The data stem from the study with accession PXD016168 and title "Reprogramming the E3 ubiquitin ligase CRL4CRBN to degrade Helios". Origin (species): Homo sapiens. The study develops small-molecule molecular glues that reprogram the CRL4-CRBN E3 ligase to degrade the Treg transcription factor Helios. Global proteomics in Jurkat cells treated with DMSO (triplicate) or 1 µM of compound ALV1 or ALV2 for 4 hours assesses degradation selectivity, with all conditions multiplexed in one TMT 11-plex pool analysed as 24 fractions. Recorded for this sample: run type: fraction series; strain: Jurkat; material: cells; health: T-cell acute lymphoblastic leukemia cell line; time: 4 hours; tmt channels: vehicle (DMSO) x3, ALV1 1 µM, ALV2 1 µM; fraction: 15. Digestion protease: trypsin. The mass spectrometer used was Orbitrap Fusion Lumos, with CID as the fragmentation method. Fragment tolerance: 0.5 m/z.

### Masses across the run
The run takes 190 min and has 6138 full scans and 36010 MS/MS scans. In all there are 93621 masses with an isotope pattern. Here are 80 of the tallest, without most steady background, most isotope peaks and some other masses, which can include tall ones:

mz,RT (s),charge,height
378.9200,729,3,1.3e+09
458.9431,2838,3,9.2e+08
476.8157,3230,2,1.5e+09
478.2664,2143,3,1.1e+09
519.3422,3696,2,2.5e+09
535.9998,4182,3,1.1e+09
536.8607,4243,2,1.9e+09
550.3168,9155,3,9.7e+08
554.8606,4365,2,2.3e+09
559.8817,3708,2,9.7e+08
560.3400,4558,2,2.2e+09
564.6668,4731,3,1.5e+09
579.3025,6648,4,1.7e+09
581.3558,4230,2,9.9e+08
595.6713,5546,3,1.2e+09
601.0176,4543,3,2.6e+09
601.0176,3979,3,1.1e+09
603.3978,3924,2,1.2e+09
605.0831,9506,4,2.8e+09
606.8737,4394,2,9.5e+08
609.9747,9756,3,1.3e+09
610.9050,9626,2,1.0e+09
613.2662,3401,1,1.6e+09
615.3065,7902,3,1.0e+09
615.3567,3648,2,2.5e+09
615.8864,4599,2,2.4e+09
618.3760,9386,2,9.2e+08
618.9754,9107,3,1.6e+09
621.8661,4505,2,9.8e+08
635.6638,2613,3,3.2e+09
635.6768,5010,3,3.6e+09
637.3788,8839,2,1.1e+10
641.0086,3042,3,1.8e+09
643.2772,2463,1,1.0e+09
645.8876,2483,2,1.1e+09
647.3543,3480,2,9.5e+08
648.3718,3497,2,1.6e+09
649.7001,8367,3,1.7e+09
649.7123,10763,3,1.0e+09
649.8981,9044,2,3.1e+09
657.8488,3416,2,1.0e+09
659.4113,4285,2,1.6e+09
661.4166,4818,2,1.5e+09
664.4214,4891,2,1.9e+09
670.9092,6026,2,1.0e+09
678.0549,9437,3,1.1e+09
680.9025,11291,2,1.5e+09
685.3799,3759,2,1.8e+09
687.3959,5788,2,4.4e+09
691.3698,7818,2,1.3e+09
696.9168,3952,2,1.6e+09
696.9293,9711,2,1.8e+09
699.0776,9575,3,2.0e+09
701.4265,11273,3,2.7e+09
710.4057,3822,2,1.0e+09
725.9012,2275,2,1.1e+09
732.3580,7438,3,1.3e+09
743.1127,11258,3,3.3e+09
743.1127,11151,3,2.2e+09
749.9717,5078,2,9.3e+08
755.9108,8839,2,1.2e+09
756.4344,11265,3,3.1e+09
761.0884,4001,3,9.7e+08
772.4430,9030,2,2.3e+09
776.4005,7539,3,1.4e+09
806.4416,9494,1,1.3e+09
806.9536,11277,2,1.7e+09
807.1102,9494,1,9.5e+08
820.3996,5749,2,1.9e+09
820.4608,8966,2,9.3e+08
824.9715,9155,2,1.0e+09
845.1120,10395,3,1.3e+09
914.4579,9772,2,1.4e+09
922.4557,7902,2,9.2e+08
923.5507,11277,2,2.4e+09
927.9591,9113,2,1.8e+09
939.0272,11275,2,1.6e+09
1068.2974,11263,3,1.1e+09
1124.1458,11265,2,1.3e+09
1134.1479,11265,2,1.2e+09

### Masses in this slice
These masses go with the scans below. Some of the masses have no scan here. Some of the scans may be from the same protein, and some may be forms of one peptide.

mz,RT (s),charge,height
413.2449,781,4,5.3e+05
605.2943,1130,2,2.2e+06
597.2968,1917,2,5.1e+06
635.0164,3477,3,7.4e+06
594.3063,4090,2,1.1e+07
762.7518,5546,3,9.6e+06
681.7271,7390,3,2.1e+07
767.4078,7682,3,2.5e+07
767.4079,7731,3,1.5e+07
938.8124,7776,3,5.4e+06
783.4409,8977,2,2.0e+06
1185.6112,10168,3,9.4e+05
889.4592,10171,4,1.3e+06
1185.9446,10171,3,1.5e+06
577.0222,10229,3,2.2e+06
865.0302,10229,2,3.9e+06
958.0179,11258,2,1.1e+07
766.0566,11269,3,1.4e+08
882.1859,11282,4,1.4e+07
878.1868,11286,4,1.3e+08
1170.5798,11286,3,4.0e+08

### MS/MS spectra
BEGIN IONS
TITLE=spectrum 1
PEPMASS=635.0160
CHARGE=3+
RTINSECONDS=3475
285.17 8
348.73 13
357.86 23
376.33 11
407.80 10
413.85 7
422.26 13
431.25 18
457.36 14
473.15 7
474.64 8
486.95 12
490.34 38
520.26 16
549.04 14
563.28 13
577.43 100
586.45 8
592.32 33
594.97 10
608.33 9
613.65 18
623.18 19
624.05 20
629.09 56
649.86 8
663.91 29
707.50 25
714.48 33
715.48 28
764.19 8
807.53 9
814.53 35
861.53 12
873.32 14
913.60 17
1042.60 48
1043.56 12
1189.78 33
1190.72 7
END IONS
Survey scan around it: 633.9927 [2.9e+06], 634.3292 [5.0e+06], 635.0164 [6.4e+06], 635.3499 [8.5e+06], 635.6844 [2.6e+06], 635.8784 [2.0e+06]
Assignment: (tmt)-EQVEVVEFHSNK(tmt) (high)
Source protein: 40S small subunit processome assembly factor 1 (FSAF1, Q8NDD1)
Fragment ions: [(376.33, "y1"), (490.34, "y2"), (577.43, "y3"), (714.48, "y4"), (357.86, "y4++"), (861.53, "y5"), (431.25, "y5++"), (594.97, "y8++"), (473.15, "y10+++"), (586.45, "b3"), (814.53, "b5"), (407.80, "b5++"), (913.60, "b6"), (457.36, "b6++"), (1042.60, "b7"), (1189.78, "b8"), (663.91, "b9++"), (707.50, "b10++"), (486.95, "y6-H2O++"), (764.19, "y11-H2O++ or b11++"), (629.09, "parent-H2O+++"), (1043.56, "b7 isotope"), (1190.72, "b8 isotope")]

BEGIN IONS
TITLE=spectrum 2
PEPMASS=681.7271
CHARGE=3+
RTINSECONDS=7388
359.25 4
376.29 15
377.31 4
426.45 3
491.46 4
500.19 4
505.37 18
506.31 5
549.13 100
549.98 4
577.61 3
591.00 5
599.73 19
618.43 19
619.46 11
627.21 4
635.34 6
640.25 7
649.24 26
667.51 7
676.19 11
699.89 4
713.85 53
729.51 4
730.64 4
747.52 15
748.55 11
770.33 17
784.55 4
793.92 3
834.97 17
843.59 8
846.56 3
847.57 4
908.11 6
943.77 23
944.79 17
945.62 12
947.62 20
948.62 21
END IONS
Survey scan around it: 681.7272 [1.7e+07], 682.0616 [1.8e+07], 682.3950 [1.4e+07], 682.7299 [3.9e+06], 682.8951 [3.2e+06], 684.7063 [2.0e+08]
Assignment: (tmt)-WRPQALDTVELEK(tmt) (high)
Source protein: DNA topoisomerase 3-alpha (TOP3A, Q13472)
Fragment ions: [(376.29, "y1"), (505.37, "y2"), (618.43, "y3"), (747.52, "y4"), (846.56, "y5"), (947.62, "y6"), (491.46, "b6++"), (549.13, "b7++"), (599.73, "b8++"), (649.24, "b9++"), (713.85, "b10++"), (770.33, "b11++"), (729.51, "y4-H2O"), (377.31, "y1 isotope"), (506.31, "y2 isotope")]

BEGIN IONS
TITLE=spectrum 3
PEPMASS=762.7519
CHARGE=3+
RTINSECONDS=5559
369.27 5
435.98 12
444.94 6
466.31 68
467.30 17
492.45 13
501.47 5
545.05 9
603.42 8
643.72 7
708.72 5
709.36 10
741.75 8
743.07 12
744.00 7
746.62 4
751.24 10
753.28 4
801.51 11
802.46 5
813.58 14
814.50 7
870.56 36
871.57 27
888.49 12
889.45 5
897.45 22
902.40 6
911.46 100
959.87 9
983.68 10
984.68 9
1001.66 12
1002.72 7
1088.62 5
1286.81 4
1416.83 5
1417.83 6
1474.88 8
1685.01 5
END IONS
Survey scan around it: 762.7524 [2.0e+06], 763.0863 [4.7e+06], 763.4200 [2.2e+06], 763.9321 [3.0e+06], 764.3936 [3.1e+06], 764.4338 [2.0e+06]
Assignment: (tmt)-LASQGDSISSQLGPIHPPPR (high)
Source protein: Far upstream element-binding protein 2 (KHSRP, Q92945)
Fragment ions: [(369.27, "y3"), (466.31, "y4"), (603.42, "y5"), (813.58, "y7"), (870.56, "y8"), (435.98, "y8++"), (983.68, "y9"), (492.45, "y9++"), (501.47, "b3"), (801.51, "b6"), (888.49, "b7"), (444.94, "b7++"), (1001.66, "b8"), (1088.62, "b9"), (545.05, "b9++"), (1416.83, "b12"), (709.36, "b12++"), (911.46, "b16++"), (959.87, "b17++"), (1286.81, "b11-NH3"), (467.30, "y4 isotope"), (802.46, "b6 isotope"), (814.50, "y7 isotope"), (889.45, "b7 isotope"), (1002.72, "b8 isotope"), (1417.83, "b12 isotope")]

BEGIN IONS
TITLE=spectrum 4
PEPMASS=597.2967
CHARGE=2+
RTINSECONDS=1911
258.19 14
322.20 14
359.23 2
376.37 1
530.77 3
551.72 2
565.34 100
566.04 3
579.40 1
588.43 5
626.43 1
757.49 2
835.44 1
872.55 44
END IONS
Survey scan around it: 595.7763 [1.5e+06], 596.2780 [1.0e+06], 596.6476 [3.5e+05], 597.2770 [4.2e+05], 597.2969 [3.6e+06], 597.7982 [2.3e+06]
Assignment: (tmt)-EGPLMDM(ox)R (high)
Source protein: WD repeat-containing protein 55 (WDR55, Q9H6Y2)
Fragment ions: [(322.20, "y2"), (835.44, "y7"), (359.23, "b1"), (626.43, "b4"), (757.49, "b5"), (872.55, "b6"), (588.43, "parent-H2O++")]

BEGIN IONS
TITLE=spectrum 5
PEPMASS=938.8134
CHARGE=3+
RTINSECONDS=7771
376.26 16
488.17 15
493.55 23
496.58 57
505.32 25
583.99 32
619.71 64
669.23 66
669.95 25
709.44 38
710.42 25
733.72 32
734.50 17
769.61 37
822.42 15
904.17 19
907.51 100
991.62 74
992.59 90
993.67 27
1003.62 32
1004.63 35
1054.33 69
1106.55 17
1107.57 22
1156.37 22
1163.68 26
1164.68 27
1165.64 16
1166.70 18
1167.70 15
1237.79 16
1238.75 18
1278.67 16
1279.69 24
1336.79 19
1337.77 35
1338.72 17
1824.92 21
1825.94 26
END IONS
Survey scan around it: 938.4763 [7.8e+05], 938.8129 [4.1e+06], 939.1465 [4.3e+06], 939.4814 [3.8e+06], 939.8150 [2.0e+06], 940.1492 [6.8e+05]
Assignment: (tmt)-GATGATTTIYAVEADGDPNAGFEK(tmt) (fairly high)
Source protein: Chromodomain-helicase-DNA-binding protein 1 (CHD1, O14646)
Fragment ions: [(376.26, "y1"), (505.32, "y2"), (709.44, "y4"), (991.62, "y7"), (496.58, "y7++"), (1106.55, "y8"), (1163.68, "y9"), (1278.67, "y10"), (1003.62, "b9"), (1166.70, "b10"), (583.99, "b10++"), (1237.79, "b11"), (1336.79, "b12"), (669.23, "b12++"), (733.72, "b13++"), (1004.63, "y17-H2O++"), (1167.70, "b10 isotope")]

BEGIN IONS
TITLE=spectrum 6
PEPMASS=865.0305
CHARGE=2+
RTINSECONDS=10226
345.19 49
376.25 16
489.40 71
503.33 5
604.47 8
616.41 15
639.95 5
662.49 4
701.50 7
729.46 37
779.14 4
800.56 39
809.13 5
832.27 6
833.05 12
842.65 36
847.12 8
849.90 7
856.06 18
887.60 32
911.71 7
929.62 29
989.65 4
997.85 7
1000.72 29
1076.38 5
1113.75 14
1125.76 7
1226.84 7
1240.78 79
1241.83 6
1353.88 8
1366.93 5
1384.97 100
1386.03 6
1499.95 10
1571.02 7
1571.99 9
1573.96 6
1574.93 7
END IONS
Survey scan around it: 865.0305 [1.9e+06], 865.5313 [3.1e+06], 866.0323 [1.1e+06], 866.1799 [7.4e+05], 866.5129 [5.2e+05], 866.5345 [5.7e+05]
Assignment: (tmt)-N(deam)GTLILSPVDIK(tmt) (high)
Source protein: 40S small subunit processome assembly factor 1 (FSAF1, Q8NDD1)
Fragment ions: [(376.25, "y1"), (489.40, "y2"), (604.47, "y3"), (800.56, "y5"), (887.60, "y6"), (1000.72, "y7"), (1113.75, "y8"), (1226.84, "y9"), (1384.97, "y11"), (345.19, "b1"), (503.33, "b3"), (616.41, "b4"), (729.46, "b5"), (842.65, "b6"), (929.62, "b7"), (1125.76, "b9"), (1240.78, "b10"), (1353.88, "b11"), (1366.93, "y11-H2O"), (911.71, "b7-H2O"), (701.50, "a5"), (856.06, "parent-H2O++"), (1241.83, "b10 isotope"), (1386.03, "y11 isotope")]

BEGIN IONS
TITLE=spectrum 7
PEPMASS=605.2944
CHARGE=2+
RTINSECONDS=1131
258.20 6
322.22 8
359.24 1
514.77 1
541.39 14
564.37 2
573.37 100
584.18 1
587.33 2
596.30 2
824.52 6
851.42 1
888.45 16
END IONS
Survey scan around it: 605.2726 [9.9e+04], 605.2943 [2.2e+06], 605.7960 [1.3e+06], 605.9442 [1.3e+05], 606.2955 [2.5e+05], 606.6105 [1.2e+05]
Relative to scan 4, this peptide measures about 16.00 Da heavier. Shared peaks include that scan's b1 and y2. Moved by the same mass: that scan's b6 to 888.45, y7 to 851.42.
Assignment: (tmt)-EGPLM(ox)DM(ox)R (fairly high)
Source protein: WD repeat-containing protein 55 (WDR55, Q9H6Y2)
Fragment ions: [(322.22, "y2"), (851.42, "y7"), (359.24, "b1"), (888.45, "b6"), (596.30, "parent-H2O++")]

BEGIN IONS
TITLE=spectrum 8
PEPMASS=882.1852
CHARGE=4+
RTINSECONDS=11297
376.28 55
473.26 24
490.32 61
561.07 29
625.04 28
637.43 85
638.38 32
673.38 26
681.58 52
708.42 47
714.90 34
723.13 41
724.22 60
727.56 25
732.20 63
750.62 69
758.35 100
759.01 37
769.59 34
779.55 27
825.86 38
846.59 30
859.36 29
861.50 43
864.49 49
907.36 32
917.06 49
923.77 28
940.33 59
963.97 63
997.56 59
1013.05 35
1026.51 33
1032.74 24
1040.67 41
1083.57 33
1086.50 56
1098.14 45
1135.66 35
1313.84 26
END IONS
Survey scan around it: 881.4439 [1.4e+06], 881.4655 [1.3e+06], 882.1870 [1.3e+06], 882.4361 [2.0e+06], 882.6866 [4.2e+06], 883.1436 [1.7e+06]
Assignment: (tmt)-VGTDMLEEQITAFEDYVQSM(ox)DVAAFNK(tmt) (medium) or (tmt)-VGTDM(ox)LEEQITAFEDYVQSMDVAAFNK(tmt) (very low)
Positional isomers that this scan does not fully resolve.
Source protein: Elongation factor 1-beta (EEF1B2, P24534)
Fragment ions, taking the likeliest candidate: [(376.28, "y1"), (490.32, "y2"), (637.43, "y3"), (708.42, "y4"), (779.55, "y5"), (1040.67, "y16++"), (846.59, "b6"), (673.38, "b10++"), (473.26, "y2-NH3"), (1086.50, "b17++ or b8-H2O"), (638.38, "y3 isotope")]

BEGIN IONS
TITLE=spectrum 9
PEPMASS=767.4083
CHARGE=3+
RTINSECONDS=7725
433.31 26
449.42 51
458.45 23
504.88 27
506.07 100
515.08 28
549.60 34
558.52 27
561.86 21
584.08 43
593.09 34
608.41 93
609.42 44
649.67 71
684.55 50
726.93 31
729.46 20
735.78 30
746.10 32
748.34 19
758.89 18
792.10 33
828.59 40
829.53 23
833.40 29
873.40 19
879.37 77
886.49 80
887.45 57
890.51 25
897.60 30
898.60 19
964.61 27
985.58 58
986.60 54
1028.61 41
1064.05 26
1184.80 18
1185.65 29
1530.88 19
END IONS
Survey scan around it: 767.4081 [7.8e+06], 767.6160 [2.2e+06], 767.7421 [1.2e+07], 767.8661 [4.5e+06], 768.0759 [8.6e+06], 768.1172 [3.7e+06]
Assignment: (tmt)-PTEATVSLSSLVDYPHQAR (high)
Source protein: Rho GTPase-activating protein 45 (ARHGAP45, Q92619)
Fragment ions: [(608.41, "y5"), (886.49, "y7"), (985.58, "y8"), (1185.65, "y10"), (729.46, "b5"), (828.59, "b6"), (458.45, "b7++"), (1028.61, "b8"), (515.08, "b8++"), (1064.05, "b18++"), (897.60, "b7-H2O"), (649.67, "b11-H2O++"), (549.60, "b9-H2O++ or y9++"), (558.52, "b9++ or y15+++"), (593.09, "b10-H2O++ or y10++"), (609.42, "y5 isotope"), (829.53, "b6 isotope"), (887.45, "y7 isotope"), (898.60, "b7-H2O isotope")]

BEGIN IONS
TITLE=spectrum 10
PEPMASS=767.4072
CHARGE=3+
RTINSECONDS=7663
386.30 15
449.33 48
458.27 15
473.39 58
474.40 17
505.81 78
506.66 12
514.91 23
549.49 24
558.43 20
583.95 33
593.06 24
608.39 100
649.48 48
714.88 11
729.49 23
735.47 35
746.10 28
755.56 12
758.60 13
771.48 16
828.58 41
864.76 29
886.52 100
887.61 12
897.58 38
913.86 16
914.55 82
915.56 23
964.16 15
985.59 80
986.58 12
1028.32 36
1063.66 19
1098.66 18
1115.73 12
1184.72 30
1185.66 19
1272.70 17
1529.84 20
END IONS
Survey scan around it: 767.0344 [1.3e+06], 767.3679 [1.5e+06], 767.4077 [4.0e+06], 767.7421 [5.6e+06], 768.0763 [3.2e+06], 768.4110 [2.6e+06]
The same precursor as scan 9. Shared peaks include that scan's b5, b6, b7++, b8++, b18++, y5, y7 and y8.
Assignment: (tmt)-PTEATVSLSSLVDYPHQAR (high)
Source protein: Rho GTPase-activating protein 45 (ARHGAP45, Q92619)
Fragment ions: [(608.39, "y5"), (771.48, "y6"), (386.30, "y6++"), (886.52, "y7"), (985.59, "y8"), (1098.66, "y9"), (1272.70, "y11"), (729.49, "b5"), (828.58, "b6"), (458.27, "b7++"), (514.91, "b8++"), (1115.73, "b9"), (1529.84, "b13"), (964.16, "b16++"), (1028.32, "b17++"), (1063.66, "b18++"), (897.58, "b7-H2O"), (549.49, "b9-H2O++"), (1184.72, "b10-H2O"), (593.06, "b10-H2O++"), (649.48, "b11-H2O++"), (558.43, "b9++ or y15+++"), (986.58, "y8 isotope")]

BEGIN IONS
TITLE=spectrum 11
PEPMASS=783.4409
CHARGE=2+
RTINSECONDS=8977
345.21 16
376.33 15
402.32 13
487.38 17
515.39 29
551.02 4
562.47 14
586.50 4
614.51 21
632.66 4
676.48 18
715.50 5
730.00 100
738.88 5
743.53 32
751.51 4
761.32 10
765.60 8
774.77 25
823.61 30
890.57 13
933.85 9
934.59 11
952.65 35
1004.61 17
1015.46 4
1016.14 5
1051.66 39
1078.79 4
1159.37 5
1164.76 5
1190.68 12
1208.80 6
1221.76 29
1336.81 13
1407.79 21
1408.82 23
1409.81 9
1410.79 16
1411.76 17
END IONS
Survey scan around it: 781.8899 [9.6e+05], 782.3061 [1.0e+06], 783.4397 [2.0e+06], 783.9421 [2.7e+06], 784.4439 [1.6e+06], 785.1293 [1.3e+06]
Assignment: (tmt)-DGIVEFNWK(tmt) (high)
Source protein: DNA topoisomerase 3-alpha (TOP3A, Q13472)
Fragment ions: [(376.33, "y1"), (562.47, "y2"), (676.48, "y3"), (823.61, "y4"), (952.65, "y5"), (1051.66, "y6"), (1164.76, "y7"), (1221.76, "y8"), (345.21, "b1"), (402.32, "b2"), (515.39, "b3"), (614.51, "b4"), (743.53, "b5"), (890.57, "b6"), (1004.61, "b7"), (1190.68, "b8"), (934.59, "y5-H2O"), (487.38, "a3"), (586.50, "a4"), (715.50, "a5"), (774.77, "parent-H2O++")]

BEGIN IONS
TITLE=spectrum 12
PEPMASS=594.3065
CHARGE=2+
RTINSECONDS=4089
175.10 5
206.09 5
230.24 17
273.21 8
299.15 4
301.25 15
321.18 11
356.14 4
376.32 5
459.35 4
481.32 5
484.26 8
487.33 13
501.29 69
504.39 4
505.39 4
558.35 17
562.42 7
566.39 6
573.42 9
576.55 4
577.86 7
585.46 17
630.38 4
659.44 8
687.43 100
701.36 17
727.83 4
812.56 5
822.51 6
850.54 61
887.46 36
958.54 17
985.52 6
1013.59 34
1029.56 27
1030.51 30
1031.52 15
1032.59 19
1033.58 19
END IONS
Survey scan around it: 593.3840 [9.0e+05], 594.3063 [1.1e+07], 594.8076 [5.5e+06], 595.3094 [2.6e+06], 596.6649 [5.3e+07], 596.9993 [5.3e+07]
Assignment: (tmt)-AWAEYYR (high)
Source protein: Far upstream element-binding protein 2 (KHSRP, Q92945) (or a close relative)
Fragment ions: [(175.10, "y1"), (501.29, "y3"), (630.38, "y4"), (701.36, "y5"), (887.46, "y6"), (301.25, "b1"), (487.33, "b2"), (558.35, "b3"), (687.43, "b4"), (850.54, "b5"), (1013.59, "b6"), (321.18, "y2-NH3"), (484.26, "y3-NH3"), (273.21, "a1"), (459.35, "a2"), (659.44, "a4"), (822.51, "a5"), (985.52, "a6"), (585.46, "parent-H2O++")]

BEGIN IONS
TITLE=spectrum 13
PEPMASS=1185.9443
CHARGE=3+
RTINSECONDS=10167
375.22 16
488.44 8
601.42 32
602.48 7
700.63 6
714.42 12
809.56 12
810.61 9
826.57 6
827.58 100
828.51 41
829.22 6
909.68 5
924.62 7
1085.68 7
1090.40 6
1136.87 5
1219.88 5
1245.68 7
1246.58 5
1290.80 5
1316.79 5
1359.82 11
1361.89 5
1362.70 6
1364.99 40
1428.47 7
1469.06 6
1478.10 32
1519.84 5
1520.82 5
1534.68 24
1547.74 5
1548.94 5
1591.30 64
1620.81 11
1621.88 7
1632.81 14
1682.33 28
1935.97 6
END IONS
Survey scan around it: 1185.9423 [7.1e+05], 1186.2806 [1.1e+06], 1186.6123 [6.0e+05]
Assignment: (tmt)-ALAQTLPPPTAAGESN(deam)SVTC(cam)NC(cam)GQEAVLLTVR (low) or (tmt)-ALAQTLPPPTAAGESNSVTC(cam)NC(cam)GQEAVLLTVR with an M+1 precursor (very low) or (tmt)-ALAQTLPPPTAAGESNSVTC(cam)N(deam)C(cam)GQEAVLLTVR (very low)
The extra dalton could be deamidation or an isotope peak.
Source protein: DNA topoisomerase 3-alpha (TOP3A, Q13472)
Fragment ions, taking the likeliest candidate: [(375.22, "y3"), (488.44, "y4"), (601.42, "y5"), (700.63, "y6"), (1085.68, "y10"), (1245.68, "y11"), (1359.82, "y12"), (1519.84, "y13"), (1620.81, "y14"), (1316.79, "y25++"), (1364.99, "y26++"), (714.42, "b5"), (827.58, "b6"), (924.62, "b7"), (1290.80, "b11"), (1361.89, "b12"), (1935.97, "b18"), (1478.10, "b27++"), (1534.68, "b28++"), (1591.30, "b29++"), (809.56, "b6-H2O"), (1632.81, "b30-H2O++"), (1682.33, "b31-H2O++"), (602.48, "y5 isotope"), (828.51, "b6 isotope"), (1246.58, "y11 isotope"), (1520.82, "y13 isotope"), (1621.88, "y14 isotope")]

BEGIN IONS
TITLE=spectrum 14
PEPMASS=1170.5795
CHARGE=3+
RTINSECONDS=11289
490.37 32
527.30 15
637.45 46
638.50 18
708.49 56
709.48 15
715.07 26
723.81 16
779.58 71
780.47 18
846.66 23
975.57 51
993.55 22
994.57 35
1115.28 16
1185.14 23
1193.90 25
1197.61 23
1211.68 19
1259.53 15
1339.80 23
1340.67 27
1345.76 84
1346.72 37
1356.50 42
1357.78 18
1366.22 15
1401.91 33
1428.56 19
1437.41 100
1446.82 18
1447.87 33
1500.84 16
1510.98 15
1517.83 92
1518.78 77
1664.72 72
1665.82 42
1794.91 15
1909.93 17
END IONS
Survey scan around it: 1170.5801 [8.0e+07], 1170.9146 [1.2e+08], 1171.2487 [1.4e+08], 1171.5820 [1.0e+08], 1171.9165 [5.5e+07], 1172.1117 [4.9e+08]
Assignment: (tmt)-VGTDMLEEQITAFEDYVQSMDVAAFNK(tmt) (high)
Source protein: Elongation factor 1-beta (EEF1B2, P24534)
Fragment ions: [(490.37, "y2"), (637.45, "y3"), (708.49, "y4"), (779.58, "y5"), (993.55, "y7"), (1211.68, "y9"), (1339.80, "y10"), (846.66, "b6"), (975.57, "b7"), (1345.76, "b10"), (1446.82, "b11"), (1517.83, "b12"), (1193.90, "b19++"), (1366.22, "b22++"), (1401.91, "b23++"), (1437.41, "b24++"), (1510.98, "b25++"), (1500.84, "b12-NH3"), (638.50, "y3 isotope"), (709.48, "y4 isotope"), (780.47, "y5 isotope"), (1346.72, "b10 isotope"), (1518.78, "b12 isotope")]

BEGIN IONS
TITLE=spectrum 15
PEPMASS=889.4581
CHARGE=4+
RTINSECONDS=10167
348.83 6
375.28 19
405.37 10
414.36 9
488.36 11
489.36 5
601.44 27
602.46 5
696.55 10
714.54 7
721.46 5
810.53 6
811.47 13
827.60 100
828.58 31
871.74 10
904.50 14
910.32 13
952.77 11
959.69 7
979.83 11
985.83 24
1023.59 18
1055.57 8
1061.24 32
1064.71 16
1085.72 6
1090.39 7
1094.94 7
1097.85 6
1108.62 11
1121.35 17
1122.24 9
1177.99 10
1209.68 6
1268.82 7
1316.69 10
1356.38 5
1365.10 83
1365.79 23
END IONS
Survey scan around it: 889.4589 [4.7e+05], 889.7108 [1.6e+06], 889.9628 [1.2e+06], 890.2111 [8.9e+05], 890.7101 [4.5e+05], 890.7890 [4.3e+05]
Assignment: (tmt)-ALAQTLPPPTAAGESNSVTC(cam)NC(cam)GQEAVLLTVR (fairly high)
Source protein: DNA topoisomerase 3-alpha (TOP3A, Q13472)
Fragment ions: [(375.28, "y3"), (488.36, "y4"), (601.44, "y5"), (1085.72, "y10"), (1097.85, "y20++"), (1365.10, "y26++"), (414.36, "b2"), (714.54, "b5"), (827.60, "b6"), (696.55, "b5-H2O"), (810.53, "b6-NH3"), (602.46, "y5 isotope"), (828.58, "b6 isotope")]

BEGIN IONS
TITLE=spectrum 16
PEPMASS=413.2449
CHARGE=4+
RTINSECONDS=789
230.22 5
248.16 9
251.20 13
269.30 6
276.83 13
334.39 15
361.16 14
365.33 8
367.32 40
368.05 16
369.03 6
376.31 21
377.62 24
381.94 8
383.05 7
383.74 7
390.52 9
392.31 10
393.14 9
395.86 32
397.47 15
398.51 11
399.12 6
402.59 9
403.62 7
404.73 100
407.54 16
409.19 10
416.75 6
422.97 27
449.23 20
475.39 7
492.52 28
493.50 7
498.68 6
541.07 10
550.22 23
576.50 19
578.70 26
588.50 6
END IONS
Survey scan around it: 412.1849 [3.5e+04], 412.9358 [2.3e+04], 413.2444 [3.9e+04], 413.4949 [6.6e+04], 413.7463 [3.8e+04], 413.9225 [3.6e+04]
Assignment: (tmt)-HQGDSYK(tmt)K(tmt) (high)
Source protein: Chromodomain-helicase-DNA-binding protein 1 (CHD1, O14646)
Fragment ions: [(376.31, "y1"), (492.52, "y4++"), (550.22, "y5++"), (578.70, "y6++"), (248.16, "b2++"), (276.83, "b3++"), (334.39, "b4++"), (377.62, "b5++")]

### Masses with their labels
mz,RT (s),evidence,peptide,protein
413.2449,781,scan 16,(tmt)-HQGDSYK(tmt)K(tmt),CHD1
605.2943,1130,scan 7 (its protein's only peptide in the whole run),(tmt)-EGPLM(ox)DM(ox)R,WDR55 (rests on one peptide)
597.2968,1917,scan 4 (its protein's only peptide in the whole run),(tmt)-EGPLMDM(ox)R,WDR55 (rests on one peptide)
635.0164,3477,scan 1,(tmt)-EQVEVVEFHSNK(tmt),FSAF1
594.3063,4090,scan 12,(tmt)-AWAEYYR,KHSRP (or a close relative)
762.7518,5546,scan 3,(tmt)-LASQGDSISSQLGPIHPPPR,KHSRP
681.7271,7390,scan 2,(tmt)-WRPQALDTVELEK(tmt),TOP3A
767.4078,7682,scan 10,(tmt)-PTEATVSLSSLVDYPHQAR,ARHGAP45
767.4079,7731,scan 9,(tmt)-PTEATVSLSSLVDYPHQAR,ARHGAP45
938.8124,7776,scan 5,(tmt)-GATGATTTIYAVEADGDPNAGFEK(tmt),CHD1
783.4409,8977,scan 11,(tmt)-DGIVEFNWK(tmt),TOP3A
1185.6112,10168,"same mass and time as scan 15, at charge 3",(tmt)-ALAQTLPPPTAAGESNSVTC(cam)NC(cam)GQEAVLLTVR,TOP3A
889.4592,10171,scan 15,(tmt)-ALAQTLPPPTAAGESNSVTC(cam)NC(cam)GQEAVLLTVR,TOP3A
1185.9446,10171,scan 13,(tmt)-ALAQTLPPPTAAGESN(deam)SVTC(cam)NC(cam)GQEAVLLTVR (uncertain),TOP3A
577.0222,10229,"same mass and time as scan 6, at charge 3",(tmt)-N(deam)GTLILSPVDIK(tmt),FSAF1
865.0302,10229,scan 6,(tmt)-N(deam)GTLILSPVDIK(tmt),FSAF1
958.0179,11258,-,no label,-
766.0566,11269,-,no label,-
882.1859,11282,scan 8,(tmt)-VGTDMLEEQITAFEDYVQSM(ox)DVAAFNK(tmt) (site uncertain),EEF1B2
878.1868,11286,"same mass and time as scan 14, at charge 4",(tmt)-VGTDMLEEQITAFEDYVQSMDVAAFNK(tmt),EEF1B2
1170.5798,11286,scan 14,(tmt)-VGTDMLEEQITAFEDYVQSMDVAAFNK(tmt),EEF1B2

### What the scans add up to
- Scans 1 and 6: 2 peptides of 40S small subunit processome assembly factor 1 (FSAF1, Q8NDD1). These scans cover residues 126-137 and 273-284 of its 293 residues.
- Scans 2, 11, 13 and 15: 3 peptides of DNA topoisomerase 3-alpha (TOP3A, Q13472). These scans cover residues 278-286, 322-334 and 794-825 of its 1001 residues.
- Scans 3 and 12: 2 peptides of Far upstream element-binding protein 2 (KHSRP, Q92945). These scans cover residues 123-142 and 677-683 of its 711 residues. 1 of the peptides could also come from a close relative.
- Scans 5 and 16: 2 peptides of Chromodomain-helicase-DNA-binding protein 1 (CHD1, O14646). These scans cover residues 286-309 and 1561-1568 of its 1710 residues.